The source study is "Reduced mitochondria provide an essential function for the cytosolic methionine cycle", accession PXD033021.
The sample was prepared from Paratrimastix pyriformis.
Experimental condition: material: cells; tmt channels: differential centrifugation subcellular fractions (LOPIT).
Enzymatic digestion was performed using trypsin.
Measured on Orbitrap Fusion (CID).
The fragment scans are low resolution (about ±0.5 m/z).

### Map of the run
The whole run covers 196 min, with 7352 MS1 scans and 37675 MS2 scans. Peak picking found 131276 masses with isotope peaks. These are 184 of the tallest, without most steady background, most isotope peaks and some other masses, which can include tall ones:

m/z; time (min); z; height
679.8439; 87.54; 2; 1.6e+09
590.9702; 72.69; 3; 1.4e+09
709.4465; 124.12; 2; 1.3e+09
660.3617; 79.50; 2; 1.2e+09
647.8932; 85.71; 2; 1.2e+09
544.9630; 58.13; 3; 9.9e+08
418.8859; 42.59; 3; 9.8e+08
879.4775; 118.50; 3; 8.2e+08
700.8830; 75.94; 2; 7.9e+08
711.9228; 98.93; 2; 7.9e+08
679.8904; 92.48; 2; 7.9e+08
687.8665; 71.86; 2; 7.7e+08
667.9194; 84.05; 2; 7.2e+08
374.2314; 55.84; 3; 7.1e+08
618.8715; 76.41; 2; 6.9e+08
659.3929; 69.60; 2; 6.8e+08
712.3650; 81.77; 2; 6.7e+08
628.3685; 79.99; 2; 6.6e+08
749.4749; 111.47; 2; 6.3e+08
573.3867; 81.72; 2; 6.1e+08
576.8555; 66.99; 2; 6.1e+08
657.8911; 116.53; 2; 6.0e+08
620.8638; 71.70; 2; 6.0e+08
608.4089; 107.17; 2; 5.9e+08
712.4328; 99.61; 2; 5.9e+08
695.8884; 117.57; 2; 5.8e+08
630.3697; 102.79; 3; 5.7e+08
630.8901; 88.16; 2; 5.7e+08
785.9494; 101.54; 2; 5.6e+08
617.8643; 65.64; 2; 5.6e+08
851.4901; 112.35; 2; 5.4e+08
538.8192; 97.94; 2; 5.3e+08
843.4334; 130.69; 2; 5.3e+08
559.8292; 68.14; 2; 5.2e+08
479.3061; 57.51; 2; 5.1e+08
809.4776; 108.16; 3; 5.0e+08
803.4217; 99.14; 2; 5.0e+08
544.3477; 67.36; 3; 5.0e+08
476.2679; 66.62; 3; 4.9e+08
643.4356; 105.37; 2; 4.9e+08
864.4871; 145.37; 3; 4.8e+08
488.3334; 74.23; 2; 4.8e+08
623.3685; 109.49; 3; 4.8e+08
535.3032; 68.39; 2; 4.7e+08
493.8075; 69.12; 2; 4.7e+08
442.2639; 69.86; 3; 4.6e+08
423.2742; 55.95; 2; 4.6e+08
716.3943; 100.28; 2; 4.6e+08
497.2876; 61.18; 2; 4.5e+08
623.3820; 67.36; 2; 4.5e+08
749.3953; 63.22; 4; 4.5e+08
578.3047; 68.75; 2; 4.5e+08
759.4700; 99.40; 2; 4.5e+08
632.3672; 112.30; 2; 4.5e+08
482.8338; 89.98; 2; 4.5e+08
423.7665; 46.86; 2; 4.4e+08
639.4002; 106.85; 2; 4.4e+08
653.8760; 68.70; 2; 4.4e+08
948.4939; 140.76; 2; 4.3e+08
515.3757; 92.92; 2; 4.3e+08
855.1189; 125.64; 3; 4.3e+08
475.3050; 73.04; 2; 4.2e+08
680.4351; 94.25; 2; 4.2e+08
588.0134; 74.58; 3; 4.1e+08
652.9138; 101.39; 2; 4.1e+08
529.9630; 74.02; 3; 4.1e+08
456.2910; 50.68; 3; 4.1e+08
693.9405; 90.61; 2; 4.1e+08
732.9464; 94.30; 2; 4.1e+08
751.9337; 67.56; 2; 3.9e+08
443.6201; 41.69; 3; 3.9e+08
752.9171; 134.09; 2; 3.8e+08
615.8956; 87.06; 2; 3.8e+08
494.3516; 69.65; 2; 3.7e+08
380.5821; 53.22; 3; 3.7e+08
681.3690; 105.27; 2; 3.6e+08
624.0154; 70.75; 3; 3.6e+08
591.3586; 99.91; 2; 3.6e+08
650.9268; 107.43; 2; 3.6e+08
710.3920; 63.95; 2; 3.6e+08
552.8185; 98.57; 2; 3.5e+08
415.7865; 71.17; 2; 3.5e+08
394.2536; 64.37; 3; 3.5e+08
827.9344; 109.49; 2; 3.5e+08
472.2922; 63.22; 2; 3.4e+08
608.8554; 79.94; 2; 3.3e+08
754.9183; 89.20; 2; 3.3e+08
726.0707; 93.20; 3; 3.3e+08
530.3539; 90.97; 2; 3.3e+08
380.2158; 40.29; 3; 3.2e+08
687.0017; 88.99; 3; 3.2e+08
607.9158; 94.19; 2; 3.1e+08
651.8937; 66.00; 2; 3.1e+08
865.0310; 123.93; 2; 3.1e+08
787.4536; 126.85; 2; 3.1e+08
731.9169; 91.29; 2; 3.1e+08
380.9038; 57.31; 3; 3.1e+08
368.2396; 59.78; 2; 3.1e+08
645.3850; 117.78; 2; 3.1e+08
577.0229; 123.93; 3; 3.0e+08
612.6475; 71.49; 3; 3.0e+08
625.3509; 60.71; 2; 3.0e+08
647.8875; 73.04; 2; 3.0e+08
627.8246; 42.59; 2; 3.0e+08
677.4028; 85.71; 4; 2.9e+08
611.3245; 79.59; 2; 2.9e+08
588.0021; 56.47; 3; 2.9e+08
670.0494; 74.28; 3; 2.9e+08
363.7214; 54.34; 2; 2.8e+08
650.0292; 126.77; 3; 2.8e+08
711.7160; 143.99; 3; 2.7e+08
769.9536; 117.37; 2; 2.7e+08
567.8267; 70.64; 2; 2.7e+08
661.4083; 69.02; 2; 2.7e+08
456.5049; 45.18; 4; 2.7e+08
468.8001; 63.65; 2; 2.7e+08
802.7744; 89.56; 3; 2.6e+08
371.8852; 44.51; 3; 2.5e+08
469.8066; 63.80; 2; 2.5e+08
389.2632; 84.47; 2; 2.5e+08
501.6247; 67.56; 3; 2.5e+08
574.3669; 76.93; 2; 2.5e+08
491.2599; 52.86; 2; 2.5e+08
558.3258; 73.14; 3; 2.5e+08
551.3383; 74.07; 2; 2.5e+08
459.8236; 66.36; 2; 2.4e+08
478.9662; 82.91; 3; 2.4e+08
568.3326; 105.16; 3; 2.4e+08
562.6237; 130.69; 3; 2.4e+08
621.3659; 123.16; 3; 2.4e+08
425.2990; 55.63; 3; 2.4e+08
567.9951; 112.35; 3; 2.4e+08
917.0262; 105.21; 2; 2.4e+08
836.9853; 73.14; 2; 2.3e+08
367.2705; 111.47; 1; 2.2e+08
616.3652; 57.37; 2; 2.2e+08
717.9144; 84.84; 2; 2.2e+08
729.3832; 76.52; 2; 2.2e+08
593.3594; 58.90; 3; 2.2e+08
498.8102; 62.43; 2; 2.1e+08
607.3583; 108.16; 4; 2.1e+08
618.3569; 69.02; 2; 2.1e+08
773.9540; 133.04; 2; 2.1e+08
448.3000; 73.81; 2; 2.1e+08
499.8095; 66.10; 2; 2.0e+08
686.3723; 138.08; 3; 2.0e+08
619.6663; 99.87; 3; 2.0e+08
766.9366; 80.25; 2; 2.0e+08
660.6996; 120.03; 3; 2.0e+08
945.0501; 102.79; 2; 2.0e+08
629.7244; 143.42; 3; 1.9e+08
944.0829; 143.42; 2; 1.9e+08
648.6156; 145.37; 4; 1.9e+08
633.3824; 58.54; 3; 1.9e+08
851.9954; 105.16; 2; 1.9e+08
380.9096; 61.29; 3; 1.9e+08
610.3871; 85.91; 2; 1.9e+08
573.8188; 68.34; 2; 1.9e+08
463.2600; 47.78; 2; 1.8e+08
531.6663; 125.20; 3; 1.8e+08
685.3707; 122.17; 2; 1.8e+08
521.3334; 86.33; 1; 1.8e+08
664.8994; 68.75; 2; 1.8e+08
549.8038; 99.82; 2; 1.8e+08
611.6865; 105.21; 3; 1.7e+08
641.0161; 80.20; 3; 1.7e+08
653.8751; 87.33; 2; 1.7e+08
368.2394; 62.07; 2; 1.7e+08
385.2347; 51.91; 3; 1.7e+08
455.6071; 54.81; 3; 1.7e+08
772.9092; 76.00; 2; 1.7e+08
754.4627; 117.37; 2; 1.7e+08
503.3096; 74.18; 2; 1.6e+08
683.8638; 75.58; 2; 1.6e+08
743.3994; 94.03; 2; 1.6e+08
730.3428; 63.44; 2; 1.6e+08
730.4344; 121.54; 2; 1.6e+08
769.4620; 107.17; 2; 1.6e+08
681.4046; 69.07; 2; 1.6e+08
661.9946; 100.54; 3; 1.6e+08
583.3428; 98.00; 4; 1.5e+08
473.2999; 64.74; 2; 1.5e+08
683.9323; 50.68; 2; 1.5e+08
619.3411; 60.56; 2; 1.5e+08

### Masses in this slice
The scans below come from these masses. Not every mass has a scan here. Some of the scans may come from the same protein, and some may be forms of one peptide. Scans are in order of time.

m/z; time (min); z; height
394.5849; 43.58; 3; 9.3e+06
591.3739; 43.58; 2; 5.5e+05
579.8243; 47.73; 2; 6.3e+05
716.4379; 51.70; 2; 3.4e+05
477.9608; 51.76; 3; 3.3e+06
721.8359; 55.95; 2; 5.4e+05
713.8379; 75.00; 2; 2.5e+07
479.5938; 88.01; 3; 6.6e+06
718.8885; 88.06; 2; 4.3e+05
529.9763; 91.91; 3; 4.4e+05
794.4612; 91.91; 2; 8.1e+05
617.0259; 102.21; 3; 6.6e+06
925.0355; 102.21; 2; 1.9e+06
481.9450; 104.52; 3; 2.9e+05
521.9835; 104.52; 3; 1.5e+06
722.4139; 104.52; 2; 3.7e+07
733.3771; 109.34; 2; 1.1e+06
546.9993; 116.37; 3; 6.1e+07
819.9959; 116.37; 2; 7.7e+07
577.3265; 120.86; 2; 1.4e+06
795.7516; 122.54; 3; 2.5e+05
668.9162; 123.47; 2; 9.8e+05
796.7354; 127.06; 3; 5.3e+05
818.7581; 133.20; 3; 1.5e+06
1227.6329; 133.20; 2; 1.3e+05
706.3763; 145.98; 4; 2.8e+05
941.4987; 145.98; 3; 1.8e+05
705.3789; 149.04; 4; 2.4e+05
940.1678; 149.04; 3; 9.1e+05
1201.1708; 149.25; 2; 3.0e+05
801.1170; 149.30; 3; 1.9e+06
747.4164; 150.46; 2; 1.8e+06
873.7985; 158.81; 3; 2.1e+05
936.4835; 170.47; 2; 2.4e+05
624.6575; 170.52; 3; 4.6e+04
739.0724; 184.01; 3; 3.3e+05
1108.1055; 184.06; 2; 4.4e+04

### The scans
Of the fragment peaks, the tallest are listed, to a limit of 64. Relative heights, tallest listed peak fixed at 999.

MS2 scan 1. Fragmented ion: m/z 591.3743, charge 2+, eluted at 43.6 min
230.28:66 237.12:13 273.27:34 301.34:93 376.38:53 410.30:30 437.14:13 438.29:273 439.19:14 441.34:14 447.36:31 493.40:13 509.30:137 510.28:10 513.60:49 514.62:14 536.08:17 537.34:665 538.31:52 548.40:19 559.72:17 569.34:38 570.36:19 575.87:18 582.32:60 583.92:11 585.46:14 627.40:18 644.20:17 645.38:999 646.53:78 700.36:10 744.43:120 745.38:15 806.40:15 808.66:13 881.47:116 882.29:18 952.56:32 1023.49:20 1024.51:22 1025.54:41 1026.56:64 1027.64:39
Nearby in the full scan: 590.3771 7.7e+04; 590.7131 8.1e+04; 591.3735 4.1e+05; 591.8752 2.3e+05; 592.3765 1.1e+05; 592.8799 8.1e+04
Fragment assignments: 376.38 is y1 +K(tmt); 447.36 is y2 +A; 645.38 is y4 +PT; 744.43 is y5 +V; 881.47 is y6 +H; 301.34 is b1 +(tmt)-A; 438.29 is b2 +H; 537.34 is b3 +V; 273.27 is a1; 410.30 is a2; 509.30 is a3; 582.32 is p-18(2+); 439.19 is b2 iso1; 538.31 is b3 iso1; 646.53 is y4 iso1; 745.38 is y5 iso1; 882.29 is y6 iso1
Assignment: (tmt)-AHVPTAK(tmt)
Estimated confidence: confident
Other candidates: none
Source protein: RING-type domain-containing protein (PAPYR_6404, A0ABQ8UFE7)

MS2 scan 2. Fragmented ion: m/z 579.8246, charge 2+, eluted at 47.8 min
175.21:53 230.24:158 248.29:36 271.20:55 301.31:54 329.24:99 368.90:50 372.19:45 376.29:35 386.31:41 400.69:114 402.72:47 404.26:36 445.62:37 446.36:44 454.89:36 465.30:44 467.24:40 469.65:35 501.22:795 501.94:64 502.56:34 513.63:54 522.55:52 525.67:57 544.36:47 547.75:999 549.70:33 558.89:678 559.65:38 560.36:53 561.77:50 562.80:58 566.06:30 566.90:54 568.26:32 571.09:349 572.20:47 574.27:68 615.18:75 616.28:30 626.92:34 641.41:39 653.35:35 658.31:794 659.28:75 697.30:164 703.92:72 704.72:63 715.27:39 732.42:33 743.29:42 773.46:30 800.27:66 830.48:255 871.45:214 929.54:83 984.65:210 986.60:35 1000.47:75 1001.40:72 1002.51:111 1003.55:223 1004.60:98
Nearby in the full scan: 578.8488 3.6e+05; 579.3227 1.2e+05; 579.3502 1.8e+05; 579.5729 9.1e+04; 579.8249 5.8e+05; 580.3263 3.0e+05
Fragment assignments: 175.21 is y1 +R; 544.36 is y5; 658.31 is y6 +N; 773.46 is y7 +D; 830.48 is y8 +G; 329.24 is b1 +(tmt)-V; 386.31 is b2 +G; 501.22 is b3 +D; 615.18 is b4 +N; 743.29 is b5 +Q; 800.27 is b6 +G; 871.45 is b7 +A; 984.65 is b8 +L; 271.20 is y2-17; 641.41 is y6-17; 301.31 is a1; 571.09 is p-18(2+); 616.28 is b4 iso1; 659.28 is y6 iso1
Assignment: (tmt)-VGDNQGALR
Estimated confidence: confident
Other candidates: none
Source protein: Vacuolar protein sorting-associated protein 8 (PAPYR_3820, A0ABQ8ULM2)

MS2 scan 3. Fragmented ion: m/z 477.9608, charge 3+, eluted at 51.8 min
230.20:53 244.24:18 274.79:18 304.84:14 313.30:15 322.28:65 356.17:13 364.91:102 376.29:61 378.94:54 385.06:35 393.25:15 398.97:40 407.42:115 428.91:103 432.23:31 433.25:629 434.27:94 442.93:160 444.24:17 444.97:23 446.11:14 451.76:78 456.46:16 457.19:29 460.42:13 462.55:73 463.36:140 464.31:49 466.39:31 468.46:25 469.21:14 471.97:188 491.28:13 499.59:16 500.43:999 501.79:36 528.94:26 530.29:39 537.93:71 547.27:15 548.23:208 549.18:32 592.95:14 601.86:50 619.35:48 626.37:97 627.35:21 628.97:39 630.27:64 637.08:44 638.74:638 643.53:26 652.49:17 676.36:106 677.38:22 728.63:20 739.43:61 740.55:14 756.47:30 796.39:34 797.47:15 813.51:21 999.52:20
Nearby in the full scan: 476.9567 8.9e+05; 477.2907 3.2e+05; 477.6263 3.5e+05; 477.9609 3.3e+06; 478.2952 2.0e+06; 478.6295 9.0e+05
Fragment assignments: 376.29 is y1 +K(tmt); 433.25 is y2 +G; 548.23 is y3 +D; 619.35 is y4 +A; 676.36 is y5 +G; 643.53 is b4; 322.28 is b4(2+); 756.47 is b5 +I; 378.94 is b5(2+); 813.51 is b6 +G; 407.42 is b6(2+); 442.93 is b7(2+) +A; 999.52 is b8 +D; 500.43 is b8(2+); 528.94 is b9(2+) +G; 530.29 is y3-18; 626.37 is b4-17; 739.43 is b5-17; 471.97 is p-18(3+); 434.27 is y2 iso1; 549.18 is y3 iso1; 627.35 is b4-17 iso1; 677.38 is y5 iso1; 740.55 is b5-17 iso1
Assignment: (tmt)-RVTGIGADGK(tmt)
Estimated confidence: confident
Other candidates: none
Source protein: RING-type domain-containing protein (PAPYR_6404, A0ABQ8UFE7)

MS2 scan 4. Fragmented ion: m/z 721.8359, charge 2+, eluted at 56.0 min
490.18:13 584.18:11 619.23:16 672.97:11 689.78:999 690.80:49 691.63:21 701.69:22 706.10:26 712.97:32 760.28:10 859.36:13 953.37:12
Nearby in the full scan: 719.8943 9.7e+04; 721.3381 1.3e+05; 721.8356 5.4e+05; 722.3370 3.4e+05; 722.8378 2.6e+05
Fragment assignments: 712.97 is p-18(2+)
Assignment: (tmt)-MEEM(ox)GC(cam)TIAR
Estimated confidence: possible
Other candidates: none
Source protein: RING-type domain-containing protein (PAPYR_6404, A0ABQ8UFE7), if the peptide is right

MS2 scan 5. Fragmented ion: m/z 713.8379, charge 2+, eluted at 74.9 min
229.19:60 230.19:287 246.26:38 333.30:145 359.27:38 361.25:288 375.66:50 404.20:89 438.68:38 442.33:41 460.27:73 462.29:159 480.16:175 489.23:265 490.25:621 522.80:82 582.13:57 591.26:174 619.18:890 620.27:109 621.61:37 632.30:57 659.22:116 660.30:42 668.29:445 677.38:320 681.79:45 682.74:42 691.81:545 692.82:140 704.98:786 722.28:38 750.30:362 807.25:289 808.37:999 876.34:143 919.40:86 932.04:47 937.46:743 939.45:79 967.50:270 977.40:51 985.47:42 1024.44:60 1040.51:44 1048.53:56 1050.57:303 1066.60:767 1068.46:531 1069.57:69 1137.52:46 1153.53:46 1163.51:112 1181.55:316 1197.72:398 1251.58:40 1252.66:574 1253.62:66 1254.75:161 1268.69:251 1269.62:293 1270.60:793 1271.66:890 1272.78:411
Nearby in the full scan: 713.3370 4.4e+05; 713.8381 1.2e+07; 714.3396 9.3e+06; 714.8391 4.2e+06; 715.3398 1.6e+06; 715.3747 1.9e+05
Fragment assignments: 246.26 is y2 +AR; 359.27 is y3 +I; 460.27 is y4 +T; 677.38 is y6 +GC(cam); 808.37 is y7 +M; 937.46 is y8 +E; 1066.60 is y9 +E; 361.25 is b1 +(tmt)-M; 490.25 is b2 +E; 619.18 is b3 +E; 750.30 is b4 +M; 807.25 is b5 +G; 967.50 is b6 +C(cam); 1068.46 is b7 +T; 1181.55 is b8 +I; 1252.66 is b9 +A; 229.19 is y2-17; 442.33 is y4-18; 919.40 is y8-18; 1048.53 is y9-18; 1163.51 is b8-18; 333.30 is a1; 462.29 is a2; 591.26 is a3; 722.28 is a4; 939.45 is a6; 1040.51 is a7; 1153.53 is a8; 704.98 is p-18(2+); 1069.57 is b7 iso1; 1253.62 is b9 iso1
Assignment: (tmt)-MEEMGC(cam)TIAR
Estimated confidence: confident
Other candidates: none
Source protein: RING-type domain-containing protein (PAPYR_6404, A0ABQ8UFE7)

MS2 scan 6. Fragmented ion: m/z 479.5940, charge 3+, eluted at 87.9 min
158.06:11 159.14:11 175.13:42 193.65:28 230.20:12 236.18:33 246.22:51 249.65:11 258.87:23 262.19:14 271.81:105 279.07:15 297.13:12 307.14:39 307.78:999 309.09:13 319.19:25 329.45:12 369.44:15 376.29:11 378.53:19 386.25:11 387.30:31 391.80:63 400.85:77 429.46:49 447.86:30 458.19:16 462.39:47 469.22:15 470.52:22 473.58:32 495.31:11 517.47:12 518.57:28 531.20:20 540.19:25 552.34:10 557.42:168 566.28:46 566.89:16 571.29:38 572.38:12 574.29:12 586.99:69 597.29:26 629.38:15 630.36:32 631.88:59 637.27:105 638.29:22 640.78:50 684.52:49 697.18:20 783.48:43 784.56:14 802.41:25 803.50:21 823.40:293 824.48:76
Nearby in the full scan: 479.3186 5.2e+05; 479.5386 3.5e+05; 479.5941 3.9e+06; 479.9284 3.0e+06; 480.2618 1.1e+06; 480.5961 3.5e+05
Fragment assignments: 175.13 is y1 +R; 540.19 is y4 +AYM; 637.27 is y5 +P; 319.19 is y5(2+); 823.40 is y6 +W; 193.65 is b1(2+) +(tmt)-R; 307.78 is b3(2+) +ID; 400.85 is b4(2+) +W; 566.28 is b7(2+) +PAY; 631.88 is b8(2+) +M; 557.42 is b7-18(2+); 638.29 is y5 iso1; 824.48 is y6 iso1
Assignment: (tmt)-RIDWPAYMR
Estimated confidence: confident
Other candidates: none
Source protein: RING-type domain-containing protein (PAPYR_6404, A0ABQ8UFE7)

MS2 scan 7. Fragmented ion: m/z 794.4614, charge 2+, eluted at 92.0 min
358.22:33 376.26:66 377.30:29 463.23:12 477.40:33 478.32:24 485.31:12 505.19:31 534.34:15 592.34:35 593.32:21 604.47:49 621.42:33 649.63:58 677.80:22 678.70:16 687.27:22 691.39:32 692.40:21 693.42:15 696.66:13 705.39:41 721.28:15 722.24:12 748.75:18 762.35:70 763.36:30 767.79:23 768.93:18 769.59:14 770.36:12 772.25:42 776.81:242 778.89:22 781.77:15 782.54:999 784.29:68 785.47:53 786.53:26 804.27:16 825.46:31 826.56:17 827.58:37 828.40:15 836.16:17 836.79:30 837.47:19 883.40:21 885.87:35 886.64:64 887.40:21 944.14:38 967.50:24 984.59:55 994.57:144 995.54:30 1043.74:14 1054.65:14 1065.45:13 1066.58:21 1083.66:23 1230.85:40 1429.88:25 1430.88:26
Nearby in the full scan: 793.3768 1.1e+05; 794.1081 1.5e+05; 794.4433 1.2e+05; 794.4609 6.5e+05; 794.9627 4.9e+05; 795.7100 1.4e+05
Fragment assignments: 376.26 is y1 +K(tmt); 534.34 is y3 +AS; 621.42 is y4 +S; 784.29 is y5 +Y; 883.40 is y6 +V; 984.59 is y7 +T; 1083.66 is y8 +V; 1230.85 is y9 +F; 505.19 is b2 +(tmt)-QF; 705.39 is b4 +VT; 1066.58 is y8-17; 687.27 is b4-18; 477.40 is a2
Assignment: (tmt)-QFVTVYSASK(tmt)
Estimated confidence: confident
Other candidates: none
Source protein: Uncharacterized protein (PAPYR_5406, A0ABQ8UI14)

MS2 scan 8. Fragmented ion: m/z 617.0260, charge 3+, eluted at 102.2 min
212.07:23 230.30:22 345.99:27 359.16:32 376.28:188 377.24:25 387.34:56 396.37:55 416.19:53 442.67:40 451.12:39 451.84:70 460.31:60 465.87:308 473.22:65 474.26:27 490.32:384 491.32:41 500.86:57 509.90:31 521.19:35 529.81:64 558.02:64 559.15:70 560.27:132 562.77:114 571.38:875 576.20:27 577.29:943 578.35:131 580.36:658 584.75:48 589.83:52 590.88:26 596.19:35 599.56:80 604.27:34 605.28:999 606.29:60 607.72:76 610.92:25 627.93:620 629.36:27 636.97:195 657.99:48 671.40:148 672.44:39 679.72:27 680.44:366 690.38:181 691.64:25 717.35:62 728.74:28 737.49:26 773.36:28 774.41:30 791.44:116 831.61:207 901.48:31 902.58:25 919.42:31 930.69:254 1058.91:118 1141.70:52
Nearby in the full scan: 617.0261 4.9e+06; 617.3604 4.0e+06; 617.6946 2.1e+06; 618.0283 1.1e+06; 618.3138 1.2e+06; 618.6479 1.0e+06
Fragment assignments: 376.28 is y1 +K(tmt); 577.29 is y3 +SN; 690.38 is y4 +L; 791.44 is y5 +T; 919.42 is y6 +Q; 460.31 is y6(2+); 509.90 is y7(2+) +V; 604.27 is b3 +(tmt)-LM(ox)N; 717.35 is b4 +L; 831.61 is b5 +N; 930.69 is b6 +V; 465.87 is b6(2+); 529.81 is b7(2+) +Q; 580.36 is b8(2+) +T; 636.97 is b9(2+) +L; 737.49 is b11(2+) +SN; 560.27 is y3-17; 571.38 is b8-18(2+); 627.93 is b9-18(2+); 490.32 is y2 or b2; 671.40 is b10-18(2+) or y10-18(2+); 680.44 is y10(2+) or b10(2+); 377.24 is y1 iso1; 578.35 is y3 iso1
Assignment: (tmt)-LM(ox)NLNVQTLSNK(tmt)
Estimated confidence: confident
Other candidates: none
Source protein: Uncharacterized protein (PAPYR_5406, A0ABQ8UI14)

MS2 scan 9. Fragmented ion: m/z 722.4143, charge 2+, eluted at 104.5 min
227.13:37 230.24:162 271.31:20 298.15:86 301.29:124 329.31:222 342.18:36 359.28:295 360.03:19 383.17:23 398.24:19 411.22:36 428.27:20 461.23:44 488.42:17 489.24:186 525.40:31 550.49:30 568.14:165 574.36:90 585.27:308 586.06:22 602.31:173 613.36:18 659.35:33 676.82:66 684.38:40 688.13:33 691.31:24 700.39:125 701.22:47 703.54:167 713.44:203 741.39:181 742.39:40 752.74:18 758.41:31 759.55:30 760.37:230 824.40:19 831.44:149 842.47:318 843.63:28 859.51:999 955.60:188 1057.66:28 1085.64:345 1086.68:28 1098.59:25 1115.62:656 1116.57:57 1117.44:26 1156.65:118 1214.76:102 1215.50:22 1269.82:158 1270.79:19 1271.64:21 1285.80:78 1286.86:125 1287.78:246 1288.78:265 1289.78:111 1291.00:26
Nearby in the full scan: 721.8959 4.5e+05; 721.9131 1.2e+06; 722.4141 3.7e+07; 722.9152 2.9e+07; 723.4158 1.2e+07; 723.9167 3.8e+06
Fragment assignments: 359.28 is y3 +ALR; 585.27 is y5 +PE; 684.38 is y6 +V; 741.39 is y7 +G; 842.47 is y8 +T; 955.60 is y9 +L; 1115.62 is y10 +C(cam); 329.31 is b1 +(tmt)-V; 489.24 is b2 +C(cam); 602.31 is b3 +L; 703.54 is b4 +T; 760.37 is b5 +G; 859.51 is b6 +V; 1085.64 is b8 +PE; 1156.65 is b9 +A; 1269.82 is b10 +L; 342.18 is y3-17; 824.40 is y8-18; 1098.59 is y10-17; 301.29 is a1; 461.23 is a2; 574.36 is a3; 1057.66 is a8; 713.44 is p-18(2+); 843.63 is y8 iso1; 1086.68 is b8 iso1; 1116.57 is y10 iso1; 1270.79 is b10 iso1
Assignment: (tmt)-VC(cam)LTGVPEALR
Estimated confidence: confident
Other candidates: none
Source protein: RING-type domain-containing protein (PAPYR_6404, A0ABQ8UFE7)

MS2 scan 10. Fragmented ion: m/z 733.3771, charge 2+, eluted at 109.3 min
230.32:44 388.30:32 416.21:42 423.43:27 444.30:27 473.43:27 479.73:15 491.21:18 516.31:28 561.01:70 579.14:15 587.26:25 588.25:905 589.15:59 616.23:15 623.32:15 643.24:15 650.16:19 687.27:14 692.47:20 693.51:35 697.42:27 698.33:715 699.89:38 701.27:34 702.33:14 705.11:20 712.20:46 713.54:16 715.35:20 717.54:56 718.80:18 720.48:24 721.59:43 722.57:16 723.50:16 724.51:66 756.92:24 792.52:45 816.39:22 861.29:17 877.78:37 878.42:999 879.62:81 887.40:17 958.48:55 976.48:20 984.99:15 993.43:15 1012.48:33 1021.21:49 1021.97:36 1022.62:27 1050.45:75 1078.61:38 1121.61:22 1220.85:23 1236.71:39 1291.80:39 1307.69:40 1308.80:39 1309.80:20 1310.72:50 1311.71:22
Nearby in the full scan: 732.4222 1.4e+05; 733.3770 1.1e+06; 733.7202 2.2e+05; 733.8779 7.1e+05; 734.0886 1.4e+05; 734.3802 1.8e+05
Fragment assignments: 878.42 is y8; 1050.45 is y10 +GD; 416.21 is b1 +(tmt)-W; 588.25 is b3 +GD; 816.39 is b5 +PM; 887.40 is b6 +A; 958.48 is b7 +A; 1121.61 is b8 +Y; 388.30 is a1; 724.51 is p-18(2+); 589.15 is b3 iso1; 879.62 is y8 iso1
Assignment: (tmt)-WGDPMAAYVAR
Estimated confidence: confident
Other candidates: none
Source protein: Pre-mRNA-splicing factor CWC26 (PAPYR_2436, A0ABQ8UUZ6)

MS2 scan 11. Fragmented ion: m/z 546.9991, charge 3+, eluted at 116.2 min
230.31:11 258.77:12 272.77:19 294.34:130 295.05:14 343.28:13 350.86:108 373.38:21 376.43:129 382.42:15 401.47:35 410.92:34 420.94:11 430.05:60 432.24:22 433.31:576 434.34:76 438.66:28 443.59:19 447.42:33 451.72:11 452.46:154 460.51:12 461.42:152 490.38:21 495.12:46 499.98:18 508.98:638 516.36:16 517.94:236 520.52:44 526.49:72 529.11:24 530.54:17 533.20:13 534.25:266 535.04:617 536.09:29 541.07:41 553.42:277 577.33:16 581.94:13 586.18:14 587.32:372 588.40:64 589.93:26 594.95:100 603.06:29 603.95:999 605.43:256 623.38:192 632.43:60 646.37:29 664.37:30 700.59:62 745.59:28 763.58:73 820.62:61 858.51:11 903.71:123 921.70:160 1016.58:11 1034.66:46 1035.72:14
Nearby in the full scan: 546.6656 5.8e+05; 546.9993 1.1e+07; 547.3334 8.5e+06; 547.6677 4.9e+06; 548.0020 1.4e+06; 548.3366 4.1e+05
Fragment assignments: 376.43 is y1 +K(tmt); 433.31 is y2 +G; 534.25 is y3 +T; 605.43 is y4 +A; 490.38 is b2 +(tmt)-IF; 664.37 is b4 +SS; 763.58 is b5 +V; 820.62 is b6 +G; 921.70 is b7 +T; 461.42 is b7(2+); 1034.66 is b8 +L; 517.94 is b8(2+); 553.42 is b9(2+) +A; 603.95 is b10(2+) +T; 632.43 is b11(2+) +G; 700.59 is y5-18; 745.59 is b5-18; 903.71 is b7-18; 452.46 is b7-18(2+); 508.98 is b8-18(2+); 594.95 is b10-18(2+); 623.38 is b11-18(2+); 434.34 is y2 iso1; 1035.72 is b8 iso1
Assignment: (tmt)-IFSSVGTLATGK(tmt)
Estimated confidence: confident
Other candidates: none
Source protein: Uncharacterized protein (PAPYR_5406, A0ABQ8UI14)

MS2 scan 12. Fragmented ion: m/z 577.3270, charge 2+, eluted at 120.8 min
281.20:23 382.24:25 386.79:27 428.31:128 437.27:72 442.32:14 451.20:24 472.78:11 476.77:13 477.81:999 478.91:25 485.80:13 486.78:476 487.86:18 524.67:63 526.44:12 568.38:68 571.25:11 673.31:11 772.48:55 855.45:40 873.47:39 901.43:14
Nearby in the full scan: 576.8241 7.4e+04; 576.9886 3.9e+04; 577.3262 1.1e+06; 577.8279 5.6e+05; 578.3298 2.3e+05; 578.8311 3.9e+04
Fragment assignments: 281.20 is y2 +VY; 382.24 is y3 +T; 772.48 is b5; 873.47 is b6 +T; 855.45 is b6-18; 568.38 is p-18(2+)
Assignment: (tmt)-APQFVTVY
Estimated confidence: probable
Other candidates: none
Source protein: Uncharacterized protein (PAPYR_5406, A0ABQ8UI14)

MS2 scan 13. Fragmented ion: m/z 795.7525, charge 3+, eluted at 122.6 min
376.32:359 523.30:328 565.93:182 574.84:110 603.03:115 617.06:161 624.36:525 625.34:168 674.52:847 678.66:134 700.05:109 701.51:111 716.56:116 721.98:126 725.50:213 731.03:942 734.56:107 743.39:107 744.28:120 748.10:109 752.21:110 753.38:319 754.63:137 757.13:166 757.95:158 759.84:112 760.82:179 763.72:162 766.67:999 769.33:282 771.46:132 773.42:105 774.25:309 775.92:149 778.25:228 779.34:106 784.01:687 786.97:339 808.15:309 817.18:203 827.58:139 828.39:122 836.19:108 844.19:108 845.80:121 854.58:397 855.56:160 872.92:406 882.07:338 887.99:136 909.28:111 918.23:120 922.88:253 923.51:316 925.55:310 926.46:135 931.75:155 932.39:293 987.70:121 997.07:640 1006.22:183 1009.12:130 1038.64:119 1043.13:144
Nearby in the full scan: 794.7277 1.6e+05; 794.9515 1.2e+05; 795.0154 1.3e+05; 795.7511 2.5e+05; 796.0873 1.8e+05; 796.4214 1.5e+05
Fragment assignments: 376.32 is y1 +K(tmt); 523.30 is y2 +F; 624.36 is y3 +T; 753.38 is y4 +E; 854.58 is y5 +T; 925.55 is y6 +A; 1038.64 is y7 +L; 997.07 is y15(2+); 617.06 is b8(2+); 674.52 is b9(2+) +D; 731.03 is b10(2+) +L; 766.67 is b11(2+) +A; 817.18 is b12(2+) +T; 721.98 is b10-18(2+); 625.34 is y3 iso1; 855.56 is y5 iso1; 926.46 is y6 iso1
Assignment: (tmt)-YPLHFN(deam)ETDLATETFK(tmt)
Estimated confidence: probable
Other candidates: none
Source protein: RING-type domain-containing protein (PAPYR_6404, A0ABQ8UFE7)

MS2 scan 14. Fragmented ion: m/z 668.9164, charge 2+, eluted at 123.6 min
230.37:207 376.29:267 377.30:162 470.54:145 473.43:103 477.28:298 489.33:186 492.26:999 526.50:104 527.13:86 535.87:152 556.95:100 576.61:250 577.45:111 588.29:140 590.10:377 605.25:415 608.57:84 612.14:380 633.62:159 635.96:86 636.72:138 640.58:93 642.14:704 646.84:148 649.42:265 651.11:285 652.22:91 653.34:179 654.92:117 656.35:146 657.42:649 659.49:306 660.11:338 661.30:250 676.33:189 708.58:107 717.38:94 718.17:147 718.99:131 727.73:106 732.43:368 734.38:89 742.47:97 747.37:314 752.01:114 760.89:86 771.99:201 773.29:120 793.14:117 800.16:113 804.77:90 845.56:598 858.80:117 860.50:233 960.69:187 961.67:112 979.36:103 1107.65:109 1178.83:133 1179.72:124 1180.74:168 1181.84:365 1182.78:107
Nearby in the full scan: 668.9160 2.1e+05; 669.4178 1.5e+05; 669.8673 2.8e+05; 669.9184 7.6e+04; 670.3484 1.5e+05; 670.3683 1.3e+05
Fragment assignments: 376.29 is y1 +K(tmt); 477.28 is y2 +T; 732.43 is y5 +AAL; 845.56 is y6 +L; 960.69 is y7 +D; 492.26 is b2 +(tmt)-FD; 605.25 is b3 +L; 676.33 is b4 +A; 747.37 is b5 +A; 860.50 is b6 +L; 660.11 is p-18(2+); 961.67 is y7 iso1
Assignment: (tmt)-FDLAALTK(tmt)
Estimated confidence: confident
Other candidates: none
Source protein: Vacuolar protein sorting-associated protein 8 (PAPYR_3820, A0ABQ8ULM2)

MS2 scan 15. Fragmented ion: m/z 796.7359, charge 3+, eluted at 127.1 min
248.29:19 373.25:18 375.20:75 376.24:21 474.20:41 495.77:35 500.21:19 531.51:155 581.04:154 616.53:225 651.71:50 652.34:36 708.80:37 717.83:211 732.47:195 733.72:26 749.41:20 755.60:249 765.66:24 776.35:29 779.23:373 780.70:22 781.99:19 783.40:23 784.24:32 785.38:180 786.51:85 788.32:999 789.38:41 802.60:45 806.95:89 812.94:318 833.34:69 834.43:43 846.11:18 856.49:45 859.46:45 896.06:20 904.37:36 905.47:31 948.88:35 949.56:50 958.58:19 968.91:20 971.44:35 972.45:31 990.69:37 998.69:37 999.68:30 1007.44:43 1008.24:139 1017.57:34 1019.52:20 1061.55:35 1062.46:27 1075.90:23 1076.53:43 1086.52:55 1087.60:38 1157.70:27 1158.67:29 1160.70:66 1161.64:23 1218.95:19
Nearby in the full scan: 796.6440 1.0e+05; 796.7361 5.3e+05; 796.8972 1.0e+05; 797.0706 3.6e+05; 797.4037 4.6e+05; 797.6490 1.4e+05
Fragment assignments: 375.20 is y3 +EAR; 474.20 is y4 +V; 785.38 is y7 +PTL; 856.49 is y8 +A; 971.44 is y9 +D; 1086.52 is y10 +D; 1157.70 is y11 +A; 859.46 is b6; 1061.55 is b8 +MA; 531.51 is b8(2+); 1160.70 is b9 +V; 581.04 is b9(2+); 616.53 is b10(2+) +A; 732.47 is a5; 376.24 is y3 iso1; 786.51 is y7 iso1; 1062.46 is b8 iso1; 1087.60 is y10 iso1; 1161.64 is b9 iso1
Assignment: (tmt)-NAEDTVMAVAADDAPTLVEAR
Estimated confidence: probable
Other candidates: none
Source protein: Pre-mRNA-splicing factor CWC26 (PAPYR_2436, A0ABQ8UUZ6)

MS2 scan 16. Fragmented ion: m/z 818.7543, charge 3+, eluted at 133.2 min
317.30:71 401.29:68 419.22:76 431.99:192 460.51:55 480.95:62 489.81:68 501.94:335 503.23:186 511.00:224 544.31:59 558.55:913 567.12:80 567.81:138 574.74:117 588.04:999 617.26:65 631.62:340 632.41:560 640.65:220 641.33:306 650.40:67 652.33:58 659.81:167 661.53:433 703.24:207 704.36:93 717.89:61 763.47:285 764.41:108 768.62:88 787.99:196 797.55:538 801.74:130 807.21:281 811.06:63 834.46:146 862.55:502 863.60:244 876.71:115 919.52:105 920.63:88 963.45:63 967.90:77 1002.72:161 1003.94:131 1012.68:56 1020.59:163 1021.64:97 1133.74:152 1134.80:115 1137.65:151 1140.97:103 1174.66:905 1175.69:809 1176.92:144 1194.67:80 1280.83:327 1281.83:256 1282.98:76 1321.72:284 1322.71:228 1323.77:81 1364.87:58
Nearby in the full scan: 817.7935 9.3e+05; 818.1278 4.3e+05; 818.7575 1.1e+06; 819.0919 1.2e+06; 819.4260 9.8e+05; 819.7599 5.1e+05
Fragment assignments: 317.30 is y3 +AAR; 503.23 is y5 +AD; 703.24 is y7 +SI; 834.46 is y8 +M; 963.45 is y9 +E; 1174.66 is y11 +PN; 588.04 is y11(2+); 1321.72 is y12 +M(ox); 661.53 is y12(2+); 717.89 is y13(2+) +L; 768.62 is y14(2+) +T; 650.40 is b4; 763.47 is b5 +L; 862.55 is b6 +V; 919.52 is b7 +G; 1020.59 is b8 +T; 511.00 is b8(2+); 1133.74 is b9 +L; 1280.83 is b10 +M(ox); 641.33 is b10(2+); 811.06 is b13(2+) +PNE; 876.71 is b14(2+) +M; 1140.97 is b20(2+); 652.33 is y12-18(2+); 787.99 is y15-18(2+); 431.99 is y4 or b6(2+); 704.36 is y7 iso1; 764.41 is b5 iso1; 863.60 is b6 iso1; 1021.64 is b8 iso1; 1134.80 is b9 iso1; 1175.69 is y11 iso1; 1281.83 is b10 iso1; 1322.71 is y12 iso1
Assignment: (tmt)-VYTGLVGTLM(ox)PNEMSIADAAR
Estimated confidence: confident
Other candidates: none
Source protein: RING-type domain-containing protein (PAPYR_6404, A0ABQ8UFE7)

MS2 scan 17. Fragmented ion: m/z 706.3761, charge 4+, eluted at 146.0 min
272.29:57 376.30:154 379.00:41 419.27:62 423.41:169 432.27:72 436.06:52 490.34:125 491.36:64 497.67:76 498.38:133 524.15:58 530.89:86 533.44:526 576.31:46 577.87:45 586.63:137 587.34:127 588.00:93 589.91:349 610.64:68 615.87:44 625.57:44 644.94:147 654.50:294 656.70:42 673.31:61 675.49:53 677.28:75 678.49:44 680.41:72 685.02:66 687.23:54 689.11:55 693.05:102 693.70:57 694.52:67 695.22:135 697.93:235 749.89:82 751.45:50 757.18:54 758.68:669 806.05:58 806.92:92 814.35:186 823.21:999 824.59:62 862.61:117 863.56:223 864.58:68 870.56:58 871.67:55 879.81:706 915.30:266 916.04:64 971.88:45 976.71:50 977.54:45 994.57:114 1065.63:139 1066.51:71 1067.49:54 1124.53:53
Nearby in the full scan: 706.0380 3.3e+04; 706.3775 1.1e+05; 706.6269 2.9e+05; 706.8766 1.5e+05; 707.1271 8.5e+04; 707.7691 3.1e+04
Fragment assignments: 376.30 is y1 +K(tmt); 870.56 is y5; 530.89 is y6(2+) +W(kyn); 587.34 is y7(2+) +L; 644.94 is y8(2+) +D; 758.68 is y10(2+) +LN; 823.21 is y11(2+) +E; 879.81 is y12(2+) +I; 915.30 is y13(2+) +A; 490.34 is b2 +(tmt)-FL; 863.56 is b6; 994.57 is b7 +M; 1065.63 is b8 +A; 533.44 is b8(2+); 589.91 is b9(2+) +I; 654.50 is b10(2+) +E; 864.58 is b6 iso1; 1066.51 is b8 iso1
Assignment: (tmt)-FLSQTGMAIELNDLW(kyn)IDHEK(tmt)
Estimated confidence: probable
Other candidates: none
Source protein: RING-type domain-containing protein (PAPYR_6404, A0ABQ8UFE7)

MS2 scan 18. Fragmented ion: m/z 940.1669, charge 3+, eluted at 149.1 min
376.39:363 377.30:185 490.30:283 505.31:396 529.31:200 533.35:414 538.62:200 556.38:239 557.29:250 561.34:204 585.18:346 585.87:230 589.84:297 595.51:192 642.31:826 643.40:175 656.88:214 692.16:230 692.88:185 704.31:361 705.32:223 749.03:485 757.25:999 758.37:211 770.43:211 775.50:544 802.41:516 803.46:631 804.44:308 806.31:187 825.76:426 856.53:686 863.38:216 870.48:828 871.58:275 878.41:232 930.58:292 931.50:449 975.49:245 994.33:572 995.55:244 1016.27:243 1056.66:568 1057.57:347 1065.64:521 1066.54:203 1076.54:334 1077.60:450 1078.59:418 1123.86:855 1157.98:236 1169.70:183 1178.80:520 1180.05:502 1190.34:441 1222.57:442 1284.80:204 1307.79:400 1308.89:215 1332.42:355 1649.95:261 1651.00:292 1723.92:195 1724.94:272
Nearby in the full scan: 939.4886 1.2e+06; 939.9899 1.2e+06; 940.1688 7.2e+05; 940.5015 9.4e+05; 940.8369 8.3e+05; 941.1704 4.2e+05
Compared with scan 17, the neutral mass is about 4.00 Da lighter. The peaks in common include that scan's b2, b6, b8, b9(2+), y1 and y5.
Fragment assignments: 376.39 is y1 +K(tmt); 505.31 is y2 +E; 642.31 is y3 +H; 757.25 is y4 +D; 870.48 is y5 +I; 1056.66 is y6 +W; 1169.70 is y7 +L; 1284.80 is y8 +D; 490.30 is b2 +(tmt)-FL; 806.31 is b5 +SQT; 863.38 is b6 +G; 1065.64 is b8 +MA; 1178.80 is b9 +I; 589.84 is b9(2+); 1307.79 is b10 +E; 1649.95 is b13 +LND; 825.76 is b13(2+); 975.49 is b15(2+) +LW; 1157.98 is b18(2+) +IDH; 1222.57 is b19(2+) +E; 643.40 is y3 iso1; 758.37 is y4 iso1; 871.58 is y5 iso1; 1066.54 is b8 iso1; 1308.89 is b10 iso1; 1651.00 is b13 iso1
Assignment: (tmt)-FLSQTGMAIELNDLWIDHEK(tmt)
Estimated confidence: confident
Other candidates: none
Source protein: RING-type domain-containing protein (PAPYR_6404, A0ABQ8UFE7)

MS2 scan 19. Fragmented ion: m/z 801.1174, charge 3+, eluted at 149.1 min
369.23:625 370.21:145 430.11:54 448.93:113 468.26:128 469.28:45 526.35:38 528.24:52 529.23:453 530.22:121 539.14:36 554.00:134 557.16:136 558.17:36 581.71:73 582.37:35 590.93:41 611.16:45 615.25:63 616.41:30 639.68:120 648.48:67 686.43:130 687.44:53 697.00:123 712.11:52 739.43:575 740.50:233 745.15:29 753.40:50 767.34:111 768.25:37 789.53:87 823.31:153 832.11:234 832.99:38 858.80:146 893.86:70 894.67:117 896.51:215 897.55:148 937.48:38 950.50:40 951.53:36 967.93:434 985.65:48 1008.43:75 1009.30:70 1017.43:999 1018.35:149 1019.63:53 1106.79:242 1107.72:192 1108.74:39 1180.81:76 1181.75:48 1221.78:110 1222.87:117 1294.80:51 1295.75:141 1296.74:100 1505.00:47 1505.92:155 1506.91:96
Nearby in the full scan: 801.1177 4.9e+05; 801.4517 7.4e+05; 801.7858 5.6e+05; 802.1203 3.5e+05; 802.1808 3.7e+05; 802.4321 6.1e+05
Fragment assignments: 369.23 is y3 +PPR; 468.26 is y4 +V; 615.25 is y5 +F; 686.43 is y6 +A; 896.51 is y8 +PI; 448.93 is y8(2+); 1106.79 is y10 +PL; 554.00 is y10(2+); 1221.78 is y11 +D; 832.11 is y15(2+); 937.48 is y17(2+) +PL; 430.11 is b2 +(tmt)-EA; 529.23 is b3 +V; 739.43 is b5 +PL; 950.50 is b7 +PN; 1295.75 is b10 +TED; 648.48 is b10(2+); 697.00 is b11(2+) +P; 1505.92 is b12 +L; 753.40 is b12(2+); 858.80 is b14(2+) +PI; 967.93 is b16(2+) +AF; 1017.43 is b17(2+) +V; 370.21 is y3 iso1; 469.28 is y4 iso1; 530.22 is b3 iso1; 616.41 is y5 iso1; 687.44 is y6 iso1; 740.50 is b5 iso1; 897.55 is y8 iso1; 1107.72 is y10 iso1; 1296.74 is b10 iso1; 1506.91 is b12 iso1
Assignment: (tmt)-EAVPLPNTEDPLPIAFVPPR
Estimated confidence: confident
Other candidates: none
Source protein: RING-type domain-containing protein (PAPYR_6404, A0ABQ8UFE7)

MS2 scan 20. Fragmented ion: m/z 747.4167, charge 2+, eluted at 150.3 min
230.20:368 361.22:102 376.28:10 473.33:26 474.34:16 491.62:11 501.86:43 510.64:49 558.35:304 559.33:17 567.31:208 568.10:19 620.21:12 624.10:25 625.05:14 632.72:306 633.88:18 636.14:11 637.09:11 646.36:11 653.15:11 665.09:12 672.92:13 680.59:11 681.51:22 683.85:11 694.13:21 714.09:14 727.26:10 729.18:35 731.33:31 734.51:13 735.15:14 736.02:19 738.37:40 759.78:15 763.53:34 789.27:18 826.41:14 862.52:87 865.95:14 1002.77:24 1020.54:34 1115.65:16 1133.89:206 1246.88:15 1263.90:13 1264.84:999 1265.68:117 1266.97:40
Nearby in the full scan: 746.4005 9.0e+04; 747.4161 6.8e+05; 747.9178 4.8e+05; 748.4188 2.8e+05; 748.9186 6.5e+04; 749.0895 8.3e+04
Compared with scan 16, this peptide measures about 960.42 Da lighter. The peaks in common include that scan's b5, b6, b8 and b9. Shifted by that mass: that scan's y12 to 361.22 (y3 here).
Fragment assignments: 230.20 is y2 +PN; 361.22 is y3 +M; 632.72 is y6 +GTL; 731.33 is y7 +V; 763.53 is b5; 862.52 is b6 +V; 1020.54 is b8 +GT; 1133.89 is b9 +L; 1264.84 is b10 +M; 558.35 is y5-17; 738.37 is p-18(2+); 559.33 is y5-17 iso1; 633.88 is y6 iso1; 1265.68 is b10 iso1
Assignment: (tmt)-VYTGLVGTLMPN
Estimated confidence: confident
Other candidates: none
Source protein: RING-type domain-containing protein (PAPYR_6404, A0ABQ8UFE7)

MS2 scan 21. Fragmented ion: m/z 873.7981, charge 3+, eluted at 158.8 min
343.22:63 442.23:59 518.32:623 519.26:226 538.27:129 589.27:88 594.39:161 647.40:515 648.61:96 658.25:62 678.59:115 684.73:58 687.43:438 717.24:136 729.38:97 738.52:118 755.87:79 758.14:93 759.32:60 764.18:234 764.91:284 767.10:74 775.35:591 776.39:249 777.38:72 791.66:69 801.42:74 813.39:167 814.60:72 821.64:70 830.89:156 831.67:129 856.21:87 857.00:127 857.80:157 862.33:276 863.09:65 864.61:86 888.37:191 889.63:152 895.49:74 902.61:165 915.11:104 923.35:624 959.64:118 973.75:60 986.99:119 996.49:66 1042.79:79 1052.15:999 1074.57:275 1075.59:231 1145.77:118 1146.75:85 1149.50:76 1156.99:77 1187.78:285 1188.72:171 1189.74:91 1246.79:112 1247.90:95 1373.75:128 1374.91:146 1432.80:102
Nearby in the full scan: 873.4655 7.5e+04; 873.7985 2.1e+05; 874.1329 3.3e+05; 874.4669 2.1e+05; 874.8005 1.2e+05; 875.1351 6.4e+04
Fragment assignments: 518.32 is y4; 647.40 is y5 +E; 775.35 is y6 +Q; 888.37 is y7 +I; 959.64 is y8 +A; 1145.77 is y10 +AD; 1246.79 is y11 +T; 1432.80 is y12 +W; 717.24 is y12(2+); 343.22 is b1 +(tmt)-L; 442.23 is b2 +V; 589.27 is b3 +F; 902.61 is b6 +ANQ; 1187.78 is b9 +N(deam)GI; 1373.75 is b10 +W; 687.43 is b10(2+); 830.89 is b13(2+) +TAD; 986.99 is b16(2+) +AIQ; 1149.50 is b19(2+) +EPV; 678.59 is b10-18(2+); 1042.79 is b17-18(2+); 923.35 is b15(2+) or y16(2+); 1074.57 is y9 or b8; 519.26 is y4 iso1; 776.39 is y6 iso1; 1146.75 is y10 iso1; 1188.72 is b9 iso1; 1247.90 is y11 iso1
Assignment: (tmt)-LVFANQN(deam)GIWTADAIQEPVFR
Estimated confidence: probable
Other candidates: none
Source protein: Uncharacterized protein (PAPYR_5842, A0ABQ8UM70)

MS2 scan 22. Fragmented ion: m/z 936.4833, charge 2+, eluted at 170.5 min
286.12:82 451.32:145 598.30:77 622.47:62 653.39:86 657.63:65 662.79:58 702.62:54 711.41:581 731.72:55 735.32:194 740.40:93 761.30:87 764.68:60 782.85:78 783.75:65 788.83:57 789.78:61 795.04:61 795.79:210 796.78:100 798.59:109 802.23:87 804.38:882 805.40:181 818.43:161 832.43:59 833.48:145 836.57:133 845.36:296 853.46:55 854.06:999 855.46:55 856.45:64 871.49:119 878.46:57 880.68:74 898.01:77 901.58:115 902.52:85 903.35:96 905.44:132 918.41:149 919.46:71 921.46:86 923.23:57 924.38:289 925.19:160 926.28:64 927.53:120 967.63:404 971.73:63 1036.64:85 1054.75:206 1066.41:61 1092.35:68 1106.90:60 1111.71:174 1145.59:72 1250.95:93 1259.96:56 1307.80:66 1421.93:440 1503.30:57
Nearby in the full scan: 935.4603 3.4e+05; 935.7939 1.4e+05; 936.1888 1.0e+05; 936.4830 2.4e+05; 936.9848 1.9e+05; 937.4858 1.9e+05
Fragment assignments: 451.32 is y3 +WVF; 761.30 is y6 +PNV; 818.43 is y7 +G; 905.44 is y8 +S; 1250.95 is y11 +LTM; 622.47 is b3 +(tmt)-TYQ; 735.32 is b4 +L; 836.57 is b5 +T; 967.63 is b6 +M; 1054.75 is b7 +S; 1111.71 is b8 +G; 1421.93 is b11 +PNV; 1036.64 is y9 or b7-18; 927.53 is p-18(2+)
Assignment: (tmt)-TYQLTMSGPNVWVF
Estimated confidence: confident
Other candidates: none
Source protein: Uncharacterized protein (PAPYR_5406, A0ABQ8UI14)

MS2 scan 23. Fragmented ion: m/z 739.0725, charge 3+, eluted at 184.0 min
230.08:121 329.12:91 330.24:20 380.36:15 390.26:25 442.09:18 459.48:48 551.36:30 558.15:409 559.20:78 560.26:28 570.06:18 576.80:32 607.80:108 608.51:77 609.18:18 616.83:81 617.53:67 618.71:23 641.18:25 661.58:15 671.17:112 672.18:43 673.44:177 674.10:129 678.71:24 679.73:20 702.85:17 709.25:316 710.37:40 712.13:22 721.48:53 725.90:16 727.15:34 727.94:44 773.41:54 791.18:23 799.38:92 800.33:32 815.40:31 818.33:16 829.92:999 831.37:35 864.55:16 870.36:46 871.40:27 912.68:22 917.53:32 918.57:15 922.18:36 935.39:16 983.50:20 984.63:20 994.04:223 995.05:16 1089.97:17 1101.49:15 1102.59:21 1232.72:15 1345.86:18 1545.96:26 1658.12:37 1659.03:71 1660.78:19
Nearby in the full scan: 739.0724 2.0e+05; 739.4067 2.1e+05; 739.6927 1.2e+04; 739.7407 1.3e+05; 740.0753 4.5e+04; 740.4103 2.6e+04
Fragment assignments: 230.08 is y2 +PN; 558.15 is y5 +PAC(cam); 671.17 is y6 +L; 799.38 is y7 +Q; 870.36 is y8 +A; 983.50 is y9 +L; 917.53 is b6; 1232.72 is b9 +DSL; 616.83 is b9(2+); 673.44 is b10(2+) +L; 709.25 is b11(2+) +A; 773.41 is b12(2+) +Q; 1658.12 is b13 +L; 829.92 is b13(2+); 994.04 is b16(2+) +PAC(cam); 1102.59 is b8-17; 607.80 is b9-18(2+); 559.20 is y5 iso1; 672.18 is y6 iso1; 800.33 is y7 iso1; 871.40 is y8 iso1; 918.57 is b6 iso1
Assignment: (tmt)-LQIYAVDSLLAQLPAC(cam)PN
Estimated confidence: confident
Other candidates: none
Source protein: RING-type domain-containing protein (PAPYR_6404, A0ABQ8UFE7)

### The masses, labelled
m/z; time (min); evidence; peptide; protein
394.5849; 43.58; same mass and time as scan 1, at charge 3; (tmt)-AHVPTAK(tmt); RING-type domain-containing protein (A0ABQ8UFE7)
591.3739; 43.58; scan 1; (tmt)-AHVPTAK(tmt); RING-type domain-containing protein (A0ABQ8UFE7)
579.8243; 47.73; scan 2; (tmt)-VGDNQGALR; Vacuolar protein sorting-associated protein 8 (A0ABQ8ULM2)
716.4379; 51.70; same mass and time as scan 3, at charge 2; (tmt)-RVTGIGADGK(tmt); RING-type domain-containing protein (A0ABQ8UFE7)
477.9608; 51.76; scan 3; (tmt)-RVTGIGADGK(tmt); RING-type domain-containing protein (A0ABQ8UFE7)
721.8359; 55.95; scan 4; (tmt)-MEEM(ox)GC(cam)TIAR (uncertain); RING-type domain-containing protein (A0ABQ8UFE7), if the peptide is right
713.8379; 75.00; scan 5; (tmt)-MEEMGC(cam)TIAR; RING-type domain-containing protein (A0ABQ8UFE7)
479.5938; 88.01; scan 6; (tmt)-RIDWPAYMR; RING-type domain-containing protein (A0ABQ8UFE7)
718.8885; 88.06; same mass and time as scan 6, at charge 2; (tmt)-RIDWPAYMR; RING-type domain-containing protein (A0ABQ8UFE7)
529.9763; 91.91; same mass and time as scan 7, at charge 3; (tmt)-QFVTVYSASK(tmt); Uncharacterized protein (A0ABQ8UI14)
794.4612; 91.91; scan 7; (tmt)-QFVTVYSASK(tmt); Uncharacterized protein (A0ABQ8UI14)
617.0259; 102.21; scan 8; (tmt)-LM(ox)NLNVQTLSNK(tmt); Uncharacterized protein (A0ABQ8UI14)
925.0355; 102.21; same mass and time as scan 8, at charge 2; (tmt)-LM(ox)NLNVQTLSNK(tmt); Uncharacterized protein (A0ABQ8UI14)
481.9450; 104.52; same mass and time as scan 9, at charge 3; (tmt)-VC(cam)LTGVPEALR; RING-type domain-containing protein (A0ABQ8UFE7)
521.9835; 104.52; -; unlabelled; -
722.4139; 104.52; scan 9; (tmt)-VC(cam)LTGVPEALR; RING-type domain-containing protein (A0ABQ8UFE7)
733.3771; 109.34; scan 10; (tmt)-WGDPMAAYVAR; Pre-mRNA-splicing factor CWC26 (A0ABQ8UUZ6)
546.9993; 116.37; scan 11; (tmt)-IFSSVGTLATGK(tmt); Uncharacterized protein (A0ABQ8UI14)
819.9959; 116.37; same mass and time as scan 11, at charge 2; (tmt)-IFSSVGTLATGK(tmt); Uncharacterized protein (A0ABQ8UI14)
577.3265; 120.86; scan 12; (tmt)-APQFVTVY; Uncharacterized protein (A0ABQ8UI14)
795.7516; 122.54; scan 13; (tmt)-YPLHFN(deam)ETDLATETFK(tmt); RING-type domain-containing protein (A0ABQ8UFE7)
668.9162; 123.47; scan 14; (tmt)-FDLAALTK(tmt); Vacuolar protein sorting-associated protein 8 (A0ABQ8ULM2)
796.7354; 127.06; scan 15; (tmt)-NAEDTVMAVAADDAPTLVEAR; Pre-mRNA-splicing factor CWC26 (A0ABQ8UUZ6)
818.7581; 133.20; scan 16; (tmt)-VYTGLVGTLM(ox)PNEMSIADAAR; RING-type domain-containing protein (A0ABQ8UFE7)
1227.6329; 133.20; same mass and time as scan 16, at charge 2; (tmt)-VYTGLVGTLM(ox)PNEMSIADAAR; RING-type domain-containing protein (A0ABQ8UFE7)
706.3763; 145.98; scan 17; (tmt)-FLSQTGMAIELNDLW(kyn)IDHEK(tmt); RING-type domain-containing protein (A0ABQ8UFE7)
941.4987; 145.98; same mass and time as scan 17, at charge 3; (tmt)-FLSQTGMAIELNDLW(kyn)IDHEK(tmt); RING-type domain-containing protein (A0ABQ8UFE7)
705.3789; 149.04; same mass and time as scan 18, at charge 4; (tmt)-FLSQTGMAIELNDLWIDHEK(tmt); RING-type domain-containing protein (A0ABQ8UFE7)
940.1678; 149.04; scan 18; (tmt)-FLSQTGMAIELNDLWIDHEK(tmt); RING-type domain-containing protein (A0ABQ8UFE7)
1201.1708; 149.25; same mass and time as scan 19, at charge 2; (tmt)-EAVPLPNTEDPLPIAFVPPR; RING-type domain-containing protein (A0ABQ8UFE7)
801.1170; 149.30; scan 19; (tmt)-EAVPLPNTEDPLPIAFVPPR; RING-type domain-containing protein (A0ABQ8UFE7)
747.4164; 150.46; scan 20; (tmt)-VYTGLVGTLMPN; RING-type domain-containing protein (A0ABQ8UFE7)
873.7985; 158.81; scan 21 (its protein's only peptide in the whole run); (tmt)-LVFANQN(deam)GIWTADAIQEPVFR; Uncharacterized protein (A0ABQ8UM70) (rests on one peptide)
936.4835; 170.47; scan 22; (tmt)-TYQLTMSGPNVWVF; Uncharacterized protein (A0ABQ8UI14)
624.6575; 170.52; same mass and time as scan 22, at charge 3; (tmt)-TYQLTMSGPNVWVF; Uncharacterized protein (A0ABQ8UI14)
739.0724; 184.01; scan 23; (tmt)-LQIYAVDSLLAQLPAC(cam)PN; RING-type domain-containing protein (A0ABQ8UFE7)
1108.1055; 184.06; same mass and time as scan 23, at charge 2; (tmt)-LQIYAVDSLLAQLPAC(cam)PN; RING-type domain-containing protein (A0ABQ8UFE7)

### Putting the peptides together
- Scans 1, 3, 5, 6, 9, 13, 16, 17, 18, 19, 20 and 23: 11 peptides of RING-type domain-containing protein (PAPYR_6404, A0ABQ8UFE7). These scans cover residues 51-70, 104-129, 237-243, 491-508, 585-593, 610-619, 641-651 and 715-755 of its 848 residues. Scan 4 may belong here too.
- Scans 2 and 14: 2 peptides of Vacuolar protein sorting-associated protein 8 (PAPYR_3820, A0ABQ8ULM2). These scans cover residues 100-107 and 341-349 of its 712 residues.
- Scans 7, 8, 11, 12 and 22: 5 peptides of Uncharacterized protein (PAPYR_5406, A0ABQ8UI14). These scans cover residues 263-300 and 307-318 of its 403 residues.
- Scans 10 and 15: 2 peptides of Pre-mRNA-splicing factor CWC26 (PAPYR_2436, A0ABQ8UUZ6). These scans cover residues 50-70 and 382-392 of its 471 residues.